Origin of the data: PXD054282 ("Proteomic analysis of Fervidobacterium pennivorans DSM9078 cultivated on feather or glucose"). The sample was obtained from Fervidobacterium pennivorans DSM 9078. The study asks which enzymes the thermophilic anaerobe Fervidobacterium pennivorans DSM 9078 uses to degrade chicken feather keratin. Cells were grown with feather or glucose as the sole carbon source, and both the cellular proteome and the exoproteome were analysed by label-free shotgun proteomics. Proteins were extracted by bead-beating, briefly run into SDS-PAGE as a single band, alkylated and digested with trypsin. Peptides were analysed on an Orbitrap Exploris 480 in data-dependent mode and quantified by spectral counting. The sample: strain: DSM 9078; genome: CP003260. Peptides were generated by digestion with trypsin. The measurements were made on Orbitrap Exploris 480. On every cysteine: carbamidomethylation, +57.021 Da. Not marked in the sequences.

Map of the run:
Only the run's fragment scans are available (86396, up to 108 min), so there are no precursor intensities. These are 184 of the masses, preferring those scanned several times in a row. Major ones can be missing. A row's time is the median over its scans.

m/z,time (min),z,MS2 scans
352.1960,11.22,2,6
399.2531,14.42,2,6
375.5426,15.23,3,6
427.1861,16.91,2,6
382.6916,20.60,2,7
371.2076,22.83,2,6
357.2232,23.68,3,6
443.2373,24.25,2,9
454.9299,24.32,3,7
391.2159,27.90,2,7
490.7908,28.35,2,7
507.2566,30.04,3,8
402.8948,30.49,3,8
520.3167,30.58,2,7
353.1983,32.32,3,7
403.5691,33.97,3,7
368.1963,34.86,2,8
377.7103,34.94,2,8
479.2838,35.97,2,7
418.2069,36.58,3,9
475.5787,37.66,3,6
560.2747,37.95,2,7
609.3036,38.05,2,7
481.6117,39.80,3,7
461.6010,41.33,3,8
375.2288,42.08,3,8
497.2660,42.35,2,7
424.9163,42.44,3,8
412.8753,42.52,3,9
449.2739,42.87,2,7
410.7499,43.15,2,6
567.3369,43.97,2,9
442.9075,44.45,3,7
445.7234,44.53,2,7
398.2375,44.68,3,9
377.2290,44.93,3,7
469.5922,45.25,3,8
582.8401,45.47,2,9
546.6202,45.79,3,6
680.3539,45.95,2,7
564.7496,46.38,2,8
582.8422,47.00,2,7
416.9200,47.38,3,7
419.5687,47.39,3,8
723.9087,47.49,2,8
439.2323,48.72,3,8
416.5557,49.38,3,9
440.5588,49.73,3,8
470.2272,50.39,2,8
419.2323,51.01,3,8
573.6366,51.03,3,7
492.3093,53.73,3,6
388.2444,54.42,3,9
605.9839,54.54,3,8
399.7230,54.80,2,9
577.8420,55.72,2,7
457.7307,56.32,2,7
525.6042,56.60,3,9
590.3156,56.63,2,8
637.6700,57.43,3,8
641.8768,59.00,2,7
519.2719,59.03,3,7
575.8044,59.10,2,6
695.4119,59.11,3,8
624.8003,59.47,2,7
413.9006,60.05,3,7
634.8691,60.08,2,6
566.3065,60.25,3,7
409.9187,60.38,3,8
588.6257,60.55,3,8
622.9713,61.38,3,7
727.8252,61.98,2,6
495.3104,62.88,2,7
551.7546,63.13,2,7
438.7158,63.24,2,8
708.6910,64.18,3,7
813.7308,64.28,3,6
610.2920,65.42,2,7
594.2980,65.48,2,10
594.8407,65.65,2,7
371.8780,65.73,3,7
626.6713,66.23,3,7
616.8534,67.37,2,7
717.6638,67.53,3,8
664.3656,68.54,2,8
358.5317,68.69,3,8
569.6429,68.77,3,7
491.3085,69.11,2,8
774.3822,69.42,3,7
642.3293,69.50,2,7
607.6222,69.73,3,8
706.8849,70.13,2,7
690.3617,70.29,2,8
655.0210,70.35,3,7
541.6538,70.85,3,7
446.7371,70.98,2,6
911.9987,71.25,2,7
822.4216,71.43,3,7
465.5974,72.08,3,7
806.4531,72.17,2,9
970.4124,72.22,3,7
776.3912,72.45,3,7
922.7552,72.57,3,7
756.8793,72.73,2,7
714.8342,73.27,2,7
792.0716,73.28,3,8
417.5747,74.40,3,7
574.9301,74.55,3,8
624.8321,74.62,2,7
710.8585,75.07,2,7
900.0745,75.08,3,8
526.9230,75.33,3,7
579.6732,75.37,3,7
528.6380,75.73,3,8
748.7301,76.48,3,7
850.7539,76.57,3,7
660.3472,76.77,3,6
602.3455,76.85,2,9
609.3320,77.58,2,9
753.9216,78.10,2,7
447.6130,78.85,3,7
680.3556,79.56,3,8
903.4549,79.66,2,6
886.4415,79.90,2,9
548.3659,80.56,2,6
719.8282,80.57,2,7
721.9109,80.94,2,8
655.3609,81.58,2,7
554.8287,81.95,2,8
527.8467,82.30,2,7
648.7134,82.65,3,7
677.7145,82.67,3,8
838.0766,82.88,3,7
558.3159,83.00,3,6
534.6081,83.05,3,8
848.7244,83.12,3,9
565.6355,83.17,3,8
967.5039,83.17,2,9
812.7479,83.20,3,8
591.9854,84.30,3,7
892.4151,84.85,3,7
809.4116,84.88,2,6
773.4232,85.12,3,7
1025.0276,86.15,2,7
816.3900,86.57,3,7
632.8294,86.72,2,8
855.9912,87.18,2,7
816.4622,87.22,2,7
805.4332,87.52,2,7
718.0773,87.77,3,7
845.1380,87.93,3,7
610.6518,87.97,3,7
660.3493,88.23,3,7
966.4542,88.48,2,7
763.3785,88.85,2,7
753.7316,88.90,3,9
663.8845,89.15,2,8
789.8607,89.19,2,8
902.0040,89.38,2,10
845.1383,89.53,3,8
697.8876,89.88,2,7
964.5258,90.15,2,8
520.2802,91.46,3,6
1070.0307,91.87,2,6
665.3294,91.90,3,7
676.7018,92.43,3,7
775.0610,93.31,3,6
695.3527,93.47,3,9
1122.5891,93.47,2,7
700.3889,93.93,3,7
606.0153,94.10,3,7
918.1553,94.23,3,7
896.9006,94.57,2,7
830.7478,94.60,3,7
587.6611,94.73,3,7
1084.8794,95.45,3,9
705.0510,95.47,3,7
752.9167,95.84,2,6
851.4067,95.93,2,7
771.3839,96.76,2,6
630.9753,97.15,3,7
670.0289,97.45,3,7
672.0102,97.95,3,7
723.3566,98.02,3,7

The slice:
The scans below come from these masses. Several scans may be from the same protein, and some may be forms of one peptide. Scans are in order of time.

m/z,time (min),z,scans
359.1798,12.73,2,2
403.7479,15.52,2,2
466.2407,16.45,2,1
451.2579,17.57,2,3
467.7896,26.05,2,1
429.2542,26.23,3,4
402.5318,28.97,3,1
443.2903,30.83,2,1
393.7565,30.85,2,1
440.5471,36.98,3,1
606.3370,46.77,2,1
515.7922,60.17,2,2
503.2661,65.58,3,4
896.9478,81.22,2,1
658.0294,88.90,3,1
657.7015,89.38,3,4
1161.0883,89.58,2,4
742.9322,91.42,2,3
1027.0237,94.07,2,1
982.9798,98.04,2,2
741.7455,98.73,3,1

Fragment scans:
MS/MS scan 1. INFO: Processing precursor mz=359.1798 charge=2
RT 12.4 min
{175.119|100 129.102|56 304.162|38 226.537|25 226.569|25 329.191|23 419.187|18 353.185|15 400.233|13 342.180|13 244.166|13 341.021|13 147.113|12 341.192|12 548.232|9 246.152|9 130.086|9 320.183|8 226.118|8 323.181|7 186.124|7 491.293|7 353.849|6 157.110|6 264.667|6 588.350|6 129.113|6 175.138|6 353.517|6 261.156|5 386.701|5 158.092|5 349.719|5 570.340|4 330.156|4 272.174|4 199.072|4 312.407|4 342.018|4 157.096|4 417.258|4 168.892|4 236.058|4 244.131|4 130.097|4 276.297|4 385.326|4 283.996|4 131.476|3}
Peak annotations: none made
Assignment: unknown

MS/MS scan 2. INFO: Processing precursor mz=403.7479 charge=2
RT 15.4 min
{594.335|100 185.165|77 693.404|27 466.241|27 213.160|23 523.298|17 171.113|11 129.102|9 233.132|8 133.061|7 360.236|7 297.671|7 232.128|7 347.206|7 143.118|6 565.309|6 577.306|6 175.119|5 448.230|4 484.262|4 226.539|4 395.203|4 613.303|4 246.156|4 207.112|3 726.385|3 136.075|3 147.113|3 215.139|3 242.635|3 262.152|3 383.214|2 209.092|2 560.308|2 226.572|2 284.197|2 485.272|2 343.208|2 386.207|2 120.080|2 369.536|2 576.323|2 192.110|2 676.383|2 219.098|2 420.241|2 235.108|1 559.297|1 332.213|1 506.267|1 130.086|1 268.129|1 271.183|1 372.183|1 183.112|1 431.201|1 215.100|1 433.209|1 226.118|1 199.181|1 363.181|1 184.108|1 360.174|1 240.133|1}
Peak annotations: [(147.113, "y1 +K"), (360.236, "y3 +GR"), (523.298, "y4 +Y"), (262.152, "y4^2+"), (594.335, "y5 +A"), (297.671, "y5^2+"), (693.404, "y6 +V"), (347.206, "y6^2+"), (213.160, "b2 +IV"), (284.197, "b3 +A"), (129.102, "y1-H2O"), (130.086, "y1-NH3"), (343.208, "y3-NH3"), (506.267, "y4-NH3"), (577.306, "y5-NH3"), (676.383, "y6-NH3"), (185.165, "a2"), (143.118, "internal VA-CO"), (171.113, "internal VA"), (207.112, "internal AY-CO"), (235.108, "internal AY"), (448.230, "internal AYGR"), (136.075, "immonium Y")]
Assignment: IVAYGRK 85%
Another precursor seems to contribute: NKEIIETHAR/3 at m/z 404.22, with y1 175.119, y2 246.156, y3 383.214, y4 484.262, b4 485.272, y5 613.303, y6 726.385

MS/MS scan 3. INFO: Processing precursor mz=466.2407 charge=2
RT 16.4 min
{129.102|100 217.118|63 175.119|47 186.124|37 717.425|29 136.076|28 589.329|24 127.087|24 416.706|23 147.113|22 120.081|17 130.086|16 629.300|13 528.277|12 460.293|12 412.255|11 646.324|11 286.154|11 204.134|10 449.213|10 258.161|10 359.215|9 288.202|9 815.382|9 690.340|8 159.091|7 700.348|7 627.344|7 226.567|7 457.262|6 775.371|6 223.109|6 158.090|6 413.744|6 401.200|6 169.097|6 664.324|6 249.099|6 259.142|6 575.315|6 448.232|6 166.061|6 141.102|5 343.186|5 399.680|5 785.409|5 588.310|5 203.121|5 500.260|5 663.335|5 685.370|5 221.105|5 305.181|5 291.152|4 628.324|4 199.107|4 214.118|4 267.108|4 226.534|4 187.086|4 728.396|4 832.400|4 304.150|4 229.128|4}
Peak annotations: [(175.119, "y1 +R"), (259.142, "y4^2+ +EGR"), (646.324, "y5 +E"), (832.400, "y6 +W"), (416.706, "y6^2+"), (286.154, "b2 +VW"), (158.090, "y1-NH3"), (500.260, "y4-NH3"), (628.324, "y5-H2O"), (629.300, "y5-NH3"), (815.382, "y6-NH3"), (258.161, "a2"), (159.091, "immonium W")]
Assignment: VWEEGRR 55%
Another precursor seems to contribute: RLEEVTGK/2 at m/z 466.26, with y1 147.113, y2 204.134, y3 305.181, b4 528.277, b5 627.344, b6 728.396, b7 785.409

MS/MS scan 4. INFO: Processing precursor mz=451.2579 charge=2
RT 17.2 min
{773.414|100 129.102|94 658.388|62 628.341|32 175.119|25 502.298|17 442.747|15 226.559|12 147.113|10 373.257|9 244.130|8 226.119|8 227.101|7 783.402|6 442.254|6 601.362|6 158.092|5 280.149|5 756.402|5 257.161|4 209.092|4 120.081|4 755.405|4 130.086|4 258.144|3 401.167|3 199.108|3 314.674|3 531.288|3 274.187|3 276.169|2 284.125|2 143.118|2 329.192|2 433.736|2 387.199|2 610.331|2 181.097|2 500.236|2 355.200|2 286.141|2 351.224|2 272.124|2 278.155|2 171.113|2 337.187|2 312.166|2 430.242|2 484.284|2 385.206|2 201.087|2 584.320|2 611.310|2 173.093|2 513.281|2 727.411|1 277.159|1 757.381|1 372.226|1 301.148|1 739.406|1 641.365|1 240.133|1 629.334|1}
Peak annotations: [(175.119, "y1 +R"), (274.187, "y2 +V"), (373.257, "y3 +V"), (502.298, "y4 +E"), (601.362, "y5 +V"), (658.388, "y6 +G"), (773.414, "y7 +D"), (244.130, "b2 +KD"), (301.148, "b3 +G"), (628.341, "b6 +VEV"), (314.674, "b6^2+"), (727.411, "b7 +V"), (158.092, "y1-NH3"), (257.161, "y2-NH3"), (484.284, "y4-H2O"), (641.365, "y6-NH3"), (755.405, "y7-H2O"), (756.402, "y7-NH3"), (226.119, "b2-H2O"), (227.101, "b2-NH3"), (284.125, "b3-NH3"), (610.331, "b6-H2O"), (611.310, "b6-NH3"), (355.200, "b7-H2O^2+"), (442.254, "p-H2O^2+"), (442.747, "p-NH3^2+"), (272.124, "internal DGV"), (286.141, "internal GVE"), (385.206, "internal GVEV"), (401.167, "internal DGVE")]
Assignment: KDGVEVVR 99%

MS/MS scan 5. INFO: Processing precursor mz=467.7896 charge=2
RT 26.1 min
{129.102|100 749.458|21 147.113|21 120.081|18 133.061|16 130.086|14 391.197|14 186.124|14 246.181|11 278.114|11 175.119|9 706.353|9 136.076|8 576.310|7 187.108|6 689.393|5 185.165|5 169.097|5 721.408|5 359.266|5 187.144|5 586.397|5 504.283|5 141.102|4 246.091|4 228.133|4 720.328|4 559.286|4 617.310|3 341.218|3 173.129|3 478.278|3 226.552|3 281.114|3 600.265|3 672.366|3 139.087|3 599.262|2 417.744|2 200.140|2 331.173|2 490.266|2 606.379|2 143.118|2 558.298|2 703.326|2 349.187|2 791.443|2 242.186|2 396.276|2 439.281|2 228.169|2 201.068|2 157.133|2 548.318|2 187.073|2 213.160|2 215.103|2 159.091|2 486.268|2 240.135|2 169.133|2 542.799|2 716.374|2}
Peak annotations: [(147.113, "y1 +K"), (246.181, "y2 +V"), (359.266, "y3 +I"), (586.397, "y5 +NI"), (749.458, "y6 +Y"), (439.281, "y7^2+ +K"), (186.124, "b2 +GK"), (349.187, "b3 +Y"), (576.310, "b5 +NI"), (689.393, "b6 +I"), (129.102, "y1-H2O"), (130.086, "y1-NH3"), (228.169, "y2-H2O"), (169.097, "b2-NH3"), (331.173, "b3-H2O"), (558.298, "b5-H2O"), (559.286, "b5-NH3"), (672.366, "b6-NH3"), (548.318, "a5"), (341.218, "internal NII"), (391.197, "internal YNI"), (504.283, "internal YNII"), (136.076, "immonium Y")]
Assignment: GKYNIIVK 99%

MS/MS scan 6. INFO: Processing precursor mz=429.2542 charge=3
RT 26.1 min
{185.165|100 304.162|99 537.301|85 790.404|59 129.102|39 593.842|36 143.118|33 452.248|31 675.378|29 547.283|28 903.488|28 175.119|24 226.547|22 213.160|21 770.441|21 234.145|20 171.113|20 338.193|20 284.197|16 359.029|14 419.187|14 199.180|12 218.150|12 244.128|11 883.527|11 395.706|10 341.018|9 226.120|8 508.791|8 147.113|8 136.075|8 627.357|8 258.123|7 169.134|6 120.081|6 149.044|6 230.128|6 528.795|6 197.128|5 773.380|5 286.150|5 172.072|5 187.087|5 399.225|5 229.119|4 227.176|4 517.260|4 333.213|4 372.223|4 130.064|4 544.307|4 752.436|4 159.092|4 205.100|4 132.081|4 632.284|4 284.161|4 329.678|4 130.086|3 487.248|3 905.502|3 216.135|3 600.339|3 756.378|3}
Peak annotations: [(175.119, "y1 +R"), (304.162, "y2 +E"), (419.187, "y3 +D"), (547.283, "y4 +K"), (675.378, "y5 +K"), (338.193, "y5^2+"), (790.404, "y6 +D"), (395.706, "y6^2+"), (903.488, "y7 +I"), (452.248, "y7^2+"), (508.791, "y8^2+ +L"), (537.301, "y9^2+ +G"), (593.842, "y10^2+ +L"), (213.160, "b2 +VL"), (286.150, "y2-H2O"), (329.678, "y5-NH3^2+"), (773.380, "y6-NH3"), (185.165, "a2"), (143.118, "internal LG-CO"), (171.113, "internal LG"), (199.180, "internal LI-CO"), (216.135, "internal DK-CO"), (227.176, "internal LI"), (229.119, "internal ID"), (244.128, "internal DK"), (284.197, "internal LGL"), (372.223, "internal DKK"), (399.225, "internal GLID"), (487.248, "internal DKKD")]
Assignment: VLGLIDKKDER 99%

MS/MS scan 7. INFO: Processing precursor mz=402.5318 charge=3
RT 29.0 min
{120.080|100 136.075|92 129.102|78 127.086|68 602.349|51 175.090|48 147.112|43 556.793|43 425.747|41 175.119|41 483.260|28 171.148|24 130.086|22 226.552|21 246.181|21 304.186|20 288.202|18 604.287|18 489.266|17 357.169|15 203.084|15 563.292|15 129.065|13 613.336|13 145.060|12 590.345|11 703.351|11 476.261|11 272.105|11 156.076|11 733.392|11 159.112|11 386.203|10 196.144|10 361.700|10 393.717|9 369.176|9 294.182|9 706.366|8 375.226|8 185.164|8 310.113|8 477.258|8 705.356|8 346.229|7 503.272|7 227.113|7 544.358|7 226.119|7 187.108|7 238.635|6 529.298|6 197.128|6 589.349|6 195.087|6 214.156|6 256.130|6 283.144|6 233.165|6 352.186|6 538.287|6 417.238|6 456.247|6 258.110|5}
Peak annotations: [(147.112, "y1 +K"), (246.181, "y2 +V"), (375.226, "y3 +E"), (538.287, "y4 +Y"), (129.102, "y1-H2O"), (130.086, "y1-NH3"), (283.144, "a2"), (120.080, "immonium F"), (136.075, "immonium Y")]
Assignment: YFDNKYEVK 65%

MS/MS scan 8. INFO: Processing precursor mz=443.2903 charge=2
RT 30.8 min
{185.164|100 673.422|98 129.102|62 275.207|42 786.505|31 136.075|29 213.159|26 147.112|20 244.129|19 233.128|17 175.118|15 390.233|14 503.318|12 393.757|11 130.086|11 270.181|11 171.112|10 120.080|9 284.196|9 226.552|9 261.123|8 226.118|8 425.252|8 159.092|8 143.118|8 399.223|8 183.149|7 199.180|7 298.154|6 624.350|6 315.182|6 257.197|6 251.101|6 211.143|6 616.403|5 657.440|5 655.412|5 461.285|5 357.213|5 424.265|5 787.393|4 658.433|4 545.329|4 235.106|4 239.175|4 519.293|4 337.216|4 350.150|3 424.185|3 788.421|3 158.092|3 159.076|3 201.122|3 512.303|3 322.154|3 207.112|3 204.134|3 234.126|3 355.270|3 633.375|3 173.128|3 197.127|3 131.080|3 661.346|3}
Against scan 6, this peptide measures about 400.17 Da lighter. Shared peaks include scan 6's b2. Moved by the same mass, divided by the ion's charge: scan 6's y4 to 147.112 (y1 here), y5 to 275.207 (y2 here), y6 to 390.233 (y3 here), y7 to 503.318 (y4 here), y9^2+ to 337.216 (y6^2+ here).
Peak annotations: [(147.112, "y1 +K"), (275.207, "y2 +K"), (390.233, "y3 +D"), (503.318, "y4 +I"), (616.403, "y5 +L"), (673.422, "y6 +G"), (337.216, "y6^2+"), (786.505, "y7 +L"), (393.757, "y7^2+"), (213.159, "b2 +VL"), (270.181, "b3 +G"), (129.102, "y1-H2O"), (130.086, "y1-NH3"), (257.197, "y2-H2O"), (655.412, "y6-H2O"), (185.164, "a2"), (143.118, "internal LG-CO"), (171.112, "internal LG"), (244.129, "internal DK"), (284.196, "internal LGL"), (357.213, "internal IDK"), (399.223, "internal GLID")]
Assignment: VLGLIDKK 99%

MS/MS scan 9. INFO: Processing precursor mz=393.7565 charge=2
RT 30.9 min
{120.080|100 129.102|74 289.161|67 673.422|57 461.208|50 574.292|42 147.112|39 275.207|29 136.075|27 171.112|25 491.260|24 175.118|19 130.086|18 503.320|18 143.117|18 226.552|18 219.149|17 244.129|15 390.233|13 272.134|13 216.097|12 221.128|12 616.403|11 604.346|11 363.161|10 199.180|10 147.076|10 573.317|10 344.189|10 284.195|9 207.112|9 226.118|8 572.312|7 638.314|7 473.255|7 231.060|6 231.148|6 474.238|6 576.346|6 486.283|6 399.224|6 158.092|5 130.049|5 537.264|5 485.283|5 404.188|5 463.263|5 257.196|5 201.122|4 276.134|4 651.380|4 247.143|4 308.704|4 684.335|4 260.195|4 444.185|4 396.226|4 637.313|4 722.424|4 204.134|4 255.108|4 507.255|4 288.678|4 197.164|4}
Against scan 8, this peptide measures about 99.07 Da lighter. Shared peaks include scan 8's y1, y2, y3, y4, y5 and y6. Shifted by that mass: scan 8's b3 to 171.112 (b2 here).
Peak annotations: [(147.112, "y1 +K"), (275.207, "y2 +K"), (390.233, "y3 +D"), (503.320, "y4 +I"), (616.403, "y5 +L"), (308.704, "y5^2+"), (673.422, "y6 +G"), (171.112, "b2 +LG"), (284.195, "b3 +L"), (129.102, "y1-H2O"), (130.086, "y1-NH3"), (257.196, "y2-H2O"), (143.117, "a2"), (399.224, "internal GLID")]
Assignment: LGLIDKK 99%

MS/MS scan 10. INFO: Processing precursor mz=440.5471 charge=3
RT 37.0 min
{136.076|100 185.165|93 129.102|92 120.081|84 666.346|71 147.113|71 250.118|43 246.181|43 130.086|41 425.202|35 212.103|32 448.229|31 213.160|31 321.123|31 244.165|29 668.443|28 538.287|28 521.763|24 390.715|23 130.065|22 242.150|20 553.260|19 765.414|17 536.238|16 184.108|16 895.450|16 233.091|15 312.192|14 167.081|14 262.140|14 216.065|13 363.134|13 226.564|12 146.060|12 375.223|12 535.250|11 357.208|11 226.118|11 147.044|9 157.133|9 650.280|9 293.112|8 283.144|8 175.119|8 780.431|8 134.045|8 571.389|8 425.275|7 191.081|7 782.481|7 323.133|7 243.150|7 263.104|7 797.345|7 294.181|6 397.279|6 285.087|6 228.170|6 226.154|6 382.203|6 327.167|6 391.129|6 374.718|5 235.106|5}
Peak annotations: [(147.113, "y1 +K"), (246.181, "y2 +V"), (375.223, "y3 +E"), (538.287, "y4 +Y"), (780.431, "y6 +NK"), (390.715, "y6^2+"), (895.450, "y7 +D"), (448.229, "y7^2+"), (521.763, "y8^2+ +F"), (129.102, "y1-H2O"), (130.086, "y1-NH3"), (228.170, "y2-H2O"), (382.203, "y6-NH3^2+"), (250.118, "a2"), (535.250, "internal NKYE"), (120.081, "immonium F"), (136.076, "immonium Y")]
Assignment: NYFDNKYEVK 99%
Another precursor seems to contribute: LVIQYDK/2 at m/z 439.75, with b2 213.160, y2 262.140, y3 425.202, y4 553.260, y5 666.346, y6 765.414

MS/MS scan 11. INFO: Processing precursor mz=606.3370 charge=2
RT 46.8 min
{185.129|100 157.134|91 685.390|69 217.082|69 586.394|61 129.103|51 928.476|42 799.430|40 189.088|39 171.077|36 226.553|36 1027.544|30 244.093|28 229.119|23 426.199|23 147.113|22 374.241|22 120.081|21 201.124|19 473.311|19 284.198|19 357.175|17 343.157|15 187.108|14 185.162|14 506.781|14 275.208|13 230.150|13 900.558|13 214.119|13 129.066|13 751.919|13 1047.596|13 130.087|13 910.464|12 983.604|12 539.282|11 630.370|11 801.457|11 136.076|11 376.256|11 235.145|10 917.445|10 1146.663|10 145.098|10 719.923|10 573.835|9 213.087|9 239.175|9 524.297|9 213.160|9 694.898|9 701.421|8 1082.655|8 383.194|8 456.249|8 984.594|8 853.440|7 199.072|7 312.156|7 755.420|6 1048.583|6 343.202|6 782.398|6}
Peak annotations: [(147.113, "y1 +K"), (374.241, "y3 +NI"), (473.311, "y4 +V"), (685.390, "y6 +PD"), (343.202, "y6^2+"), (799.430, "y7 +N"), (928.476, "y8 +E"), (1027.544, "y9 +V"), (185.129, "b2 +AL"), (284.198, "b3 +V"), (129.103, "y1-H2O"), (130.087, "y1-NH3"), (910.464, "y8-H2O"), (157.134, "a2"), (312.156, "internal PDV"), (426.199, "internal NPDV"), (456.249, "internal LVEN"), (539.282, "internal PDVNI")]
Assignment: ALVENPDVNIK 99%
Another precursor seems to contribute: TDVNELVM(ox)AKDPLTKK/3 at m/z 606.66, with b2 217.082, y2 275.208, y3 376.256, y5 586.394, y6 701.421, y8 900.558, y9 1047.596, y10 1146.663

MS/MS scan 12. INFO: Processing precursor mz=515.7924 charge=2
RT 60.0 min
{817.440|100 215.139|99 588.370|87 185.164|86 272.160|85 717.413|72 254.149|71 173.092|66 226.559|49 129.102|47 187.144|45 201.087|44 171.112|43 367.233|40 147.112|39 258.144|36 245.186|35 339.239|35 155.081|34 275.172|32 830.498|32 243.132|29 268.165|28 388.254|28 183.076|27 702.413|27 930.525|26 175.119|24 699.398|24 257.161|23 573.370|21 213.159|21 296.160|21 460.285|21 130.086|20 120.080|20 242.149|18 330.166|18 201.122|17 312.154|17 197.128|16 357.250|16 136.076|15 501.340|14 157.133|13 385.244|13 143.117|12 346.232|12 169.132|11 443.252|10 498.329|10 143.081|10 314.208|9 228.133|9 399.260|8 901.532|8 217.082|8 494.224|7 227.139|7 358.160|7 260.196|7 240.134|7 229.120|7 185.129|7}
Peak annotations: [(147.112, "y1 +K"), (275.172, "y2 +Q"), (388.254, "y3 +L"), (501.340, "y4 +L"), (588.370, "y5 +S"), (717.413, "y6 +E"), (830.498, "y7 +L"), (901.532, "y8 +A"), (201.087, "b2 +EA"), (129.102, "y1-H2O"), (130.086, "y1-NH3"), (257.161, "y2-H2O"), (258.144, "y2-NH3"), (699.398, "y6-H2O"), (183.076, "b2-H2O"), (296.160, "b3-H2O"), (173.092, "a2"), (312.154, "internal LES-H2O"), (314.208, "internal SLL"), (330.166, "internal LES"), (443.252, "internal LESL")]
Assignment: EALESLLQK 99%

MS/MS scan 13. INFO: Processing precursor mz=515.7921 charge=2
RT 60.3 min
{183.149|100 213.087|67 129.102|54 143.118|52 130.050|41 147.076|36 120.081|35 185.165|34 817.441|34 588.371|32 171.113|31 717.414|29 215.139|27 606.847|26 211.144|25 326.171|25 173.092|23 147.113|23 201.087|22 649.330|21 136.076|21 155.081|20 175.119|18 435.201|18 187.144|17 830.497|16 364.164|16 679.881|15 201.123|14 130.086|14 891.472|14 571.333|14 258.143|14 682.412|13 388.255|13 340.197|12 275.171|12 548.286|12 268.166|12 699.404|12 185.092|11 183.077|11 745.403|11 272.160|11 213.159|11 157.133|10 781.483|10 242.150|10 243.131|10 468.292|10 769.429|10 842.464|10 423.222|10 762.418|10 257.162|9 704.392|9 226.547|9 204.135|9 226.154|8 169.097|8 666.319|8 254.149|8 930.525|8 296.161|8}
Same precursor as scan 12 and at about the same time. Shared peaks include scan 12's b2, y1, y2, y3, y5, y6 and y7.
Peak annotations: [(147.113, "y1 +K"), (275.171, "y2 +Q"), (388.255, "y3 +L"), (588.371, "y5 +SL"), (717.414, "y6 +E"), (830.497, "y7 +L"), (201.087, "b2 +EA"), (129.102, "y1-H2O"), (130.086, "y1-NH3"), (257.162, "y2-H2O"), (258.143, "y2-NH3"), (699.404, "y6-H2O"), (183.077, "b2-H2O"), (296.161, "b3-H2O"), (173.092, "a2")]
Assignment: EALESLLQK 99%
Another precursor seems to contribute: LPKETIVITLACGK/3 at m/z 514.97, with y2 204.135, b2 211.144, y3 364.164, y4 435.201, y5 548.286, y6 649.330, b6 682.412, y7 762.418, b7 781.483

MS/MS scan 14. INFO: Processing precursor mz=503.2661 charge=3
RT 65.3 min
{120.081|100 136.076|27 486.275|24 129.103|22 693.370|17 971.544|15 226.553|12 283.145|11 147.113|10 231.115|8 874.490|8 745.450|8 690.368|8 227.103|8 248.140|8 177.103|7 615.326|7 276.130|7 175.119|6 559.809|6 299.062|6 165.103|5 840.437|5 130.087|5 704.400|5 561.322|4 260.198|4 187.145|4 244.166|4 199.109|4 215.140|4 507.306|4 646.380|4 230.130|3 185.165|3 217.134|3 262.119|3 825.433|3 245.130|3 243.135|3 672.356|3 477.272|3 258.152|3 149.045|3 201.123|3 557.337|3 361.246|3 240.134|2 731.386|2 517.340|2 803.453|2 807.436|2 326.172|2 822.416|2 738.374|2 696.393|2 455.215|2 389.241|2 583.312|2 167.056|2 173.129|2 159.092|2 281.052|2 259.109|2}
Peak annotations: none made
Assignment: no peptide assigned

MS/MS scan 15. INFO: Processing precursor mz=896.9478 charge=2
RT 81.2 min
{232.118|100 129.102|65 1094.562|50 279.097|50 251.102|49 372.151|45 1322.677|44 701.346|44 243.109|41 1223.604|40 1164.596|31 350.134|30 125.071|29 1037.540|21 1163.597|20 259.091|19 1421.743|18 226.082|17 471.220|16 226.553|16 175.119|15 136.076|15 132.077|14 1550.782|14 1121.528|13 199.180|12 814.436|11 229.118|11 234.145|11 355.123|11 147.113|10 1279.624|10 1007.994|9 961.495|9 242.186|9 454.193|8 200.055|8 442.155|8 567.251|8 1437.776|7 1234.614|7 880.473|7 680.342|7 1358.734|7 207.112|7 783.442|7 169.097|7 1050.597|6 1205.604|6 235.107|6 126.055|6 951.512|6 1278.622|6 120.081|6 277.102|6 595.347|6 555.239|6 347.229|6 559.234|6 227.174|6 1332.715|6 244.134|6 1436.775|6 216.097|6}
Peak annotations: [(175.119, "y1 +R"), (567.251, "y4 +NYD"), (680.342, "y5 +L"), (1037.540, "y8 +PFL"), (1094.562, "y9 +G"), (1223.604, "y10 +E"), (1322.677, "y11 +V"), (1421.743, "y12 +V"), (1550.782, "y13 +E"), (243.109, "b2 +NQ"), (372.151, "b3 +E"), (471.220, "b4 +V"), (1205.604, "y10-H2O"), (226.082, "b2-NH3"), (355.123, "b3-NH3"), (454.193, "b4-NH3"), (120.081, "immonium F"), (136.076, "immonium Y")]
Assignment: NQEVVEGPFLLNYDR 99%

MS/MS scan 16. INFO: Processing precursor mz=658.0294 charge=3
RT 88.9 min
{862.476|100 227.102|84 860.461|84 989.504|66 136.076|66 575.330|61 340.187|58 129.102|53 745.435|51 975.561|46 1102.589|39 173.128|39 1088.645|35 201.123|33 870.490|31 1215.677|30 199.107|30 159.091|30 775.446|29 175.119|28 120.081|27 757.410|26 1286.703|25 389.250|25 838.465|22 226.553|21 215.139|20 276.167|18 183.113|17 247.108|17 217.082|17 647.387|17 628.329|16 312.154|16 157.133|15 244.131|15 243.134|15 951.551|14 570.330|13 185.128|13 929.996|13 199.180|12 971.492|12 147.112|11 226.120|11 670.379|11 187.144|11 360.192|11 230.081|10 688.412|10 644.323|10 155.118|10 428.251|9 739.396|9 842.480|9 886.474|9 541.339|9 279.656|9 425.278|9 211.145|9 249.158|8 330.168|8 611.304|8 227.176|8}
Peak annotations: [(175.119, "y1 +R"), (276.167, "y2 +T"), (389.250, "y3 +I"), (575.330, "y4 +W"), (688.412, "y5 +I"), (745.435, "y6 +G"), (860.461, "y7 +N(deam)"), (989.504, "y8 +E"), (1102.589, "y9 +L"), (1215.677, "y10 +L"), (1286.703, "y11 +A"), (886.474, "y15^2+"), (929.996, "y16^2+ +S"), (201.123, "b2 +LS"), (330.168, "b3 +E"), (757.410, "b7"), (870.490, "b8 +L"), (279.656, "y4-NH3^2+"), (971.492, "y8-H2O"), (183.113, "b2-H2O"), (312.154, "b3-H2O"), (739.396, "b7-H2O"), (173.128, "a2"), (157.133, "internal AL-CO"), (185.128, "internal AL"), (187.144, "internal IT-CO"), (199.180, "internal LL-CO"), (215.139, "internal IT"), (217.082, "internal SE"), (227.176, "internal LL"), (243.134, "internal EL"), (244.131, "internal DK"), (428.251, "internal LDKA"), (159.091, "immonium W")]
Assignment: LSELDKALLEN(deam)GIWITR 99%

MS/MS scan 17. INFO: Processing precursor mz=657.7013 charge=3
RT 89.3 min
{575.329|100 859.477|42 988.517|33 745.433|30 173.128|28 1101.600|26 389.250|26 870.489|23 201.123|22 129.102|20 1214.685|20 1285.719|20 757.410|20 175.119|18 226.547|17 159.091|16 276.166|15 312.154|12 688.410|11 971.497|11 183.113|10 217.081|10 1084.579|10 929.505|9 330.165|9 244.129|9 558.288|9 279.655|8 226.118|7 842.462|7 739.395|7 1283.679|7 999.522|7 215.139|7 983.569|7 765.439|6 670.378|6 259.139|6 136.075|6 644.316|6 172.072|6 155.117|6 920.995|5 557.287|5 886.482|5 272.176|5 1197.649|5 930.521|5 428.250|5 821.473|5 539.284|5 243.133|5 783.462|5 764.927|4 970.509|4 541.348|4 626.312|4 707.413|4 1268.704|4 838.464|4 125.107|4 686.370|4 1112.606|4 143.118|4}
Relative to scan 16, this peptide measures about 0.98 Da lighter. Recurring here: that scan's b7, b8, y1, y2, y3, y4, y5 and y6. Shifted by that mass: that scan's y7 to 859.477, y8 to 988.517, y9 to 1101.600, y10 to 1214.685, y11 to 1285.719.
Peak annotations: [(175.119, "y1 +R"), (276.166, "y2 +T"), (389.250, "y3 +I"), (575.329, "y4 +W"), (688.410, "y5 +I"), (745.433, "y6 +G"), (859.477, "y7 +N"), (988.517, "y8 +E"), (1101.600, "y9 +L"), (1214.685, "y10 +L"), (1285.719, "y11 +A"), (707.413, "y12^2+ +K"), (764.927, "y13^2+ +D"), (821.473, "y14^2+ +L"), (929.505, "y16^2+ +SE"), (201.123, "b2 +LS"), (330.165, "b3 +E"), (686.370, "b6 +LDK"), (757.410, "b7 +A"), (870.489, "b8 +L"), (983.569, "b9 +L"), (1283.679, "b12 +ENG"), (259.139, "y2-NH3"), (279.655, "y4-NH3^2+"), (970.509, "y8-H2O"), (971.497, "y8-NH3"), (1084.579, "y9-NH3"), (1197.649, "y10-NH3"), (1268.704, "y11-NH3"), (920.995, "y16-NH3^2+"), (183.113, "b2-H2O"), (312.154, "b3-H2O"), (739.395, "b7-H2O"), (173.128, "a2"), (172.072, "internal NG"), (215.139, "internal IT"), (217.081, "internal SE"), (243.133, "internal EL"), (244.129, "internal DK"), (428.250, "internal LDKA"), (159.091, "immonium W")]
Assignment: LSELDKALLENGIWITR 99%

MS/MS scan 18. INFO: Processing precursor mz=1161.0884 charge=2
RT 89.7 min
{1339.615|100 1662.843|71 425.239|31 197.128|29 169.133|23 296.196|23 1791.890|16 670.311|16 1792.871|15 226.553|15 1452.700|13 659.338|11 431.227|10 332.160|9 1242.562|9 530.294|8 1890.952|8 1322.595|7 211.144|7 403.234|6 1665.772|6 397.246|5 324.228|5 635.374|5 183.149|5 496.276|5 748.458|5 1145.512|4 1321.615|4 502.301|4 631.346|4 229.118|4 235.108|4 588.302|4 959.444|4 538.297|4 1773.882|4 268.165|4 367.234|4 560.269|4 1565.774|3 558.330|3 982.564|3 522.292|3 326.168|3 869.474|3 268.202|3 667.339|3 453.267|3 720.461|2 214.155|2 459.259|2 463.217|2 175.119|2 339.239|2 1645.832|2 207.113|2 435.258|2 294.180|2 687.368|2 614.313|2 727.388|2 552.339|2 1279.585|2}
Peak annotations: [(175.119, "y1 +R"), (538.297, "y4 +YSL"), (667.339, "y5 +E"), (959.444, "y7 +YE"), (1145.512, "y9 +GE"), (1242.562, "y10 +P"), (1339.615, "y11 +P"), (670.311, "y11^2+"), (1452.700, "y12 +L"), (1565.774, "y13 +I"), (1662.843, "y14 +P"), (1791.890, "y15 +E"), (1890.952, "y16 +V"), (235.108, "b2 +YA"), (332.160, "b3 +P"), (431.227, "b4 +V"), (530.294, "b5 +V"), (659.338, "b6 +E"), (869.474, "b8 +PI"), (982.564, "b9 +L"), (1321.615, "y11-H2O"), (1322.595, "y11-NH3"), (1773.882, "y15-H2O"), (207.113, "a2"), (403.234, "a4"), (502.301, "a5"), (631.346, "a6"), (169.133, "internal PV-CO"), (183.149, "internal PI-CO"), (197.128, "internal PV"), (211.144, "internal PI"), (229.118, "internal VE"), (268.165, "internal APV"), (296.196, "internal PVV"), (324.228, "internal PIL"), (326.168, "internal VEP"), (367.234, "internal APVV"), (425.239, "internal PVVE"), (453.267, "internal EPIL"), (522.292, "internal PVVEP"), (635.374, "internal PVVEPI")]
Assignment: YAPVVEPILPPGEYEEYSLR 99%

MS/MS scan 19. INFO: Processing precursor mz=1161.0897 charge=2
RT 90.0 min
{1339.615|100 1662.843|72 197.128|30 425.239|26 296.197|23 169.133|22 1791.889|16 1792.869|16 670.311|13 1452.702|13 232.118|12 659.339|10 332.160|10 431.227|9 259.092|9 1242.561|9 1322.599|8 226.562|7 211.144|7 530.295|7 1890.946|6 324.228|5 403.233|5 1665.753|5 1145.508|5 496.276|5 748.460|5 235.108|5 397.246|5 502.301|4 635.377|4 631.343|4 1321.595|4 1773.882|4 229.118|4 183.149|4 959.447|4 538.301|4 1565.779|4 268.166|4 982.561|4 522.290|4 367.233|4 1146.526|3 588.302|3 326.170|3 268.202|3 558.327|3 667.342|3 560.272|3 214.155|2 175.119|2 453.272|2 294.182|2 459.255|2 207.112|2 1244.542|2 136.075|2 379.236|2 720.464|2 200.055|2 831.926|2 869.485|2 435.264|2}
Same precursor as scan 18 and at about the same time. Shared peaks include scan 18's y10, y11, y11^2+, y12, y13, y14, y15 and y16.
Peak annotations: [(175.119, "y1 +R"), (538.301, "y4 +YSL"), (667.342, "y5 +E"), (959.447, "y7 +YE"), (1145.508, "y9 +GE"), (1242.561, "y10 +P"), (1339.615, "y11 +P"), (670.311, "y11^2+"), (1452.702, "y12 +L"), (1565.779, "y13 +I"), (1662.843, "y14 +P"), (831.926, "y14^2+"), (1791.889, "y15 +E"), (1890.946, "y16 +V"), (235.108, "b2 +YA"), (332.160, "b3 +P"), (431.227, "b4 +V"), (530.295, "b5 +V"), (659.339, "b6 +E"), (869.485, "b8 +PI"), (982.561, "b9 +L"), (1321.595, "y11-H2O"), (1322.599, "y11-NH3"), (1773.882, "y15-H2O"), (207.112, "a2"), (403.233, "a4"), (502.301, "a5"), (631.343, "a6"), (169.133, "internal PV-CO"), (183.149, "internal PI-CO"), (197.128, "internal PV"), (211.144, "internal PI"), (229.118, "internal VE"), (259.092, "internal EE"), (268.166, "internal APV"), (296.197, "internal PVV"), (324.228, "internal PIL"), (326.170, "internal VEP"), (367.233, "internal APVV"), (425.239, "internal PVVE"), (453.272, "internal EPIL"), (522.290, "internal PVVEP"), (635.377, "internal PVVEPI"), (136.075, "immonium Y")]
Assignment: YAPVVEPILPPGEYEEYSLR 99%

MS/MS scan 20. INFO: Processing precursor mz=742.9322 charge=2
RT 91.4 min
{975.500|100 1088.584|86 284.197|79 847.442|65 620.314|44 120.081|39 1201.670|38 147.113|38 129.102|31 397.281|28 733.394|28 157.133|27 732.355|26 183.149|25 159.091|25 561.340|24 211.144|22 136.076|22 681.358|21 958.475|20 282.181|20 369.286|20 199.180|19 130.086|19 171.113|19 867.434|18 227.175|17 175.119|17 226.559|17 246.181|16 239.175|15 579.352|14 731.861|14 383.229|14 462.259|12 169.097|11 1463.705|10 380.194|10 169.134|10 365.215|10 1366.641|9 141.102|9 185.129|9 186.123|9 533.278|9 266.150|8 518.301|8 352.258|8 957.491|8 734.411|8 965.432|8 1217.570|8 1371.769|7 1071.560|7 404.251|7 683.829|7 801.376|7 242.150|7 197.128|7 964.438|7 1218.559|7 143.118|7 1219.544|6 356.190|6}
Peak annotations: [(175.119, "y1 +R"), (533.278, "y4 +ATW"), (620.314, "y5 +S"), (733.394, "y6 +I"), (847.442, "y7 +N"), (975.500, "y8 +Q"), (1088.584, "y9 +L"), (1201.670, "y10 +L"), (1371.769, "y12 +GI"), (171.113, "b2 +IG"), (284.197, "b3 +I"), (397.281, "b4 +L"), (957.491, "y8-H2O"), (958.475, "y8-NH3"), (1071.560, "y9-NH3"), (143.118, "a2"), (369.286, "a4"), (199.180, "internal IL-CO"), (227.175, "internal IL"), (242.150, "internal LQ"), (356.190, "internal LQN"), (159.091, "immonium W")]
Assignment: IGILLQNISATWR 99%

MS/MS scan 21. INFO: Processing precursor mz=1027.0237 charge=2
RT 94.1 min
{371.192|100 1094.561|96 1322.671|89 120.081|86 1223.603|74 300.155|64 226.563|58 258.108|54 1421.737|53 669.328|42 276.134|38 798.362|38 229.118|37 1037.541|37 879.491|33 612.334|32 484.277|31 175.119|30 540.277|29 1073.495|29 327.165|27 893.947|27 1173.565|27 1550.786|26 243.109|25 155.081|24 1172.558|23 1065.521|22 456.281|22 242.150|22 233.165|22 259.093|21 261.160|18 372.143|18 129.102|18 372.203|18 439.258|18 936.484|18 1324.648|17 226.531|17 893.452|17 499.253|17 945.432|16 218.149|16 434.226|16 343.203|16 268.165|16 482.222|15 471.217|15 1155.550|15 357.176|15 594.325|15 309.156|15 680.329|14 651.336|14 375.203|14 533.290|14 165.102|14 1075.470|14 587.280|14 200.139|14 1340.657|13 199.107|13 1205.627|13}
Against scan 15, this peptide measures about 260.15 Da heavier. The peaks in common include that scan's y1, y5, y8, y9, y10, y11, y12 and y13.
Peak annotations: [(175.119, "y1 +R"), (680.329, "y5"), (1037.541, "y8 +PFL"), (1094.561, "y9 +G"), (1223.603, "y10 +E"), (1322.671, "y11 +V"), (1421.737, "y12 +V"), (1550.786, "y13 +E"), (261.160, "b2 +IF"), (375.203, "b3 +N"), (233.165, "a2"), (357.176, "internal QEV"), (471.217, "internal NQEV"), (120.081, "immonium F")]
Assignment: IFNQEVVEGPFLLNYDR 99%

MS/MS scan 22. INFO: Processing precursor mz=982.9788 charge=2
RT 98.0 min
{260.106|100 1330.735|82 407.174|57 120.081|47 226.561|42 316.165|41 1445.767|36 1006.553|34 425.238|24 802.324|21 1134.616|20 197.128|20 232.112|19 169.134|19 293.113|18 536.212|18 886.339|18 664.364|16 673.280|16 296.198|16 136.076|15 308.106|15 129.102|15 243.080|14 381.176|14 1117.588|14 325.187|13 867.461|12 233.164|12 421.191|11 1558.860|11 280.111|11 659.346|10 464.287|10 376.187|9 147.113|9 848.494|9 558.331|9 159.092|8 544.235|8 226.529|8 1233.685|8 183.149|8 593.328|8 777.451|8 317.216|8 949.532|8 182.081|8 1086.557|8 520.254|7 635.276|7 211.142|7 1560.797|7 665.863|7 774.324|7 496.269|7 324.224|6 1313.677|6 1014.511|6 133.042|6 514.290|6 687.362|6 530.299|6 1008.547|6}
Relative to scan 18, the neutral mass is about 356.22 Da lighter. The peaks in common include that scan's b5 and b6. Moved by the same mass: that scan's y4 to 182.081 (y1 here), y10 to 886.339 (y7 here).
Peak annotations: [(182.081, "y1 +Y"), (886.339, "y7"), (530.299, "b5"), (659.346, "b6 +E"), (1233.685, "b12"), (293.113, "y2-H2O"), (136.076, "immonium Y")]
Assignment: YAPVVEPILPPGEYEEY 60%

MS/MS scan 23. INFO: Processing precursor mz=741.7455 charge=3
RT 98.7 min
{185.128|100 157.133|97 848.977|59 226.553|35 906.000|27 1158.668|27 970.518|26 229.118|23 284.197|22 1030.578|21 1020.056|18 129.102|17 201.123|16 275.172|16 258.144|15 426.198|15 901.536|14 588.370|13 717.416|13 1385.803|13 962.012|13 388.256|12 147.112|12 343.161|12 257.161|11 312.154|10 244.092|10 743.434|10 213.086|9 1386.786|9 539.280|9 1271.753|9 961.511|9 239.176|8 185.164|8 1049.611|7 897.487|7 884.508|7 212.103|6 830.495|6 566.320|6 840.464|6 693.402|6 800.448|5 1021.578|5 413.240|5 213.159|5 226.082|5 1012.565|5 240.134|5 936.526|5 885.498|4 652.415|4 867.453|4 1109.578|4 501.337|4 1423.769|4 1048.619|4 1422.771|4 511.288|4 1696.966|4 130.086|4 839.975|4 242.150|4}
Compared with scan 11, this peptide measures about 1011.56 Da heavier. Recurring here: that scan's b2, b3 and y1. Shifted by that mass, divided by the ion's charge: that scan's y3 to 1385.803 (y12 here), y6 to 1696.966 (y15 here), y6^2+ to 848.977 (y15^2+ here).
Peak annotations: [(147.112, "y1 +K"), (275.172, "y2 +Q"), (388.256, "y3 +L"), (501.337, "y4 +L"), (588.370, "y5 +S"), (717.416, "y6 +E"), (830.495, "y7 +L"), (901.536, "y8 +A"), (1030.578, "y9 +E"), (1158.668, "y10 +K"), (1271.753, "y11 +I"), (1385.803, "y12 +N"), (693.402, "y12^2+"), (800.448, "y14^2+ +DV"), (1696.966, "y15 +P"), (848.977, "y15^2+"), (906.000, "y16^2+ +N"), (970.518, "y17^2+ +E"), (1020.056, "y18^2+ +V"), (185.128, "b2 +AL"), (284.197, "b3 +V"), (413.240, "b4 +E"), (129.102, "y1-H2O"), (130.086, "y1-NH3"), (257.161, "y2-H2O"), (258.144, "y2-NH3"), (884.508, "y8-NH3"), (1012.565, "y9-H2O"), (839.975, "y15-H2O^2+"), (840.464, "y15-NH3^2+"), (897.487, "y16-NH3^2+"), (961.511, "y17-H2O^2+"), (962.012, "y17-NH3^2+"), (157.133, "a2"), (185.164, "internal LV-CO"), (201.123, "internal SL"), (212.103, "internal NP"), (213.086, "internal PD"), (213.159, "internal LV"), (226.082, "internal EN-H2O"), (229.118, "internal VE"), (242.150, "internal LQ"), (244.092, "internal EN"), (312.154, "internal PDV"), (343.161, "internal VEN"), (426.198, "internal NPDV"), (539.280, "internal PDVNI")]
Assignment: ALVENPDVNIKEALESLLQK 99%

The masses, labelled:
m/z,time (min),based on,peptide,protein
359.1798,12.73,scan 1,unlabelled,-
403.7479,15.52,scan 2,IVAYGRK,Fibronectin type-III domain-containing protein (H9UEF3)
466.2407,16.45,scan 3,VWEEGRR (uncertain),"Probable membrane transporter protein (H9UBU7), if the peptide is right"
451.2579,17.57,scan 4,KDGVEVVR,Fibronectin type-III domain-containing protein (H9UEF3)
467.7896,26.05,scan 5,GKYNIIVK,Fibronectin type-III domain-containing protein (H9UEF3)
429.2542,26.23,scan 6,VLGLIDKKDER,Fibronectin type-III domain-containing protein (H9UEF3)
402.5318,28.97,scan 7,YFDNKYEVK (uncertain),"Fibronectin type-III domain-containing protein (H9UEF3), if the peptide is right"
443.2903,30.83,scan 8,VLGLIDKK,Fibronectin type-III domain-containing protein (H9UEF3)
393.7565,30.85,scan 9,LGLIDKK,Fibronectin type-III domain-containing protein (H9UEF3)
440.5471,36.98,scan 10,NYFDNKYEVK,Fibronectin type-III domain-containing protein (H9UEF3)
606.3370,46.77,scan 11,ALVENPDVNIK,Fibronectin type-III domain-containing protein (H9UEF3)
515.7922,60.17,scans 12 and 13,EALESLLQK,Fibronectin type-III domain-containing protein (H9UEF3)
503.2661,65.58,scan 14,unlabelled,-
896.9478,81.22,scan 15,NQEVVEGPFLLNYDR,Fibronectin type-III domain-containing protein (H9UEF3)
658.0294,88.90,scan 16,LSELDKALLEN(deam)GIWITR,Fibronectin type-III domain-containing protein (H9UEF3)
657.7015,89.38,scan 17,LSELDKALLENGIWITR,Fibronectin type-III domain-containing protein (H9UEF3)
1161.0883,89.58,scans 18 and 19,YAPVVEPILPPGEYEEYSLR,Fibronectin type-III domain-containing protein (H9UEF3)
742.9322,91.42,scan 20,IGILLQNISATWR,Probable membrane transporter protein (H9UBU7)
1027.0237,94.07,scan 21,IFNQEVVEGPFLLNYDR,Fibronectin type-III domain-containing protein (H9UEF3)
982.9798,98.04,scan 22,YAPVVEPILPPGEYEEY (uncertain),"Fibronectin type-III domain-containing protein (H9UEF3), if the peptide is right"
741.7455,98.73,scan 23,ALVENPDVNIKEALESLLQK,Fibronectin type-III domain-containing protein (H9UEF3)

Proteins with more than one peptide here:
- Scans 2, 4, 5, 6, 8, 9, 10, 11, 12, 13, 15, 16, 17, 18, 19, 21 and 23: 14 peptides of Fibronectin type-III domain-containing protein (Ferpe_1845, H9UEF3). These scans cover residues 38-94, 99-115, 130-162 and 243-252 of its 1131 residues. Scans 7 and 22 may belong here too.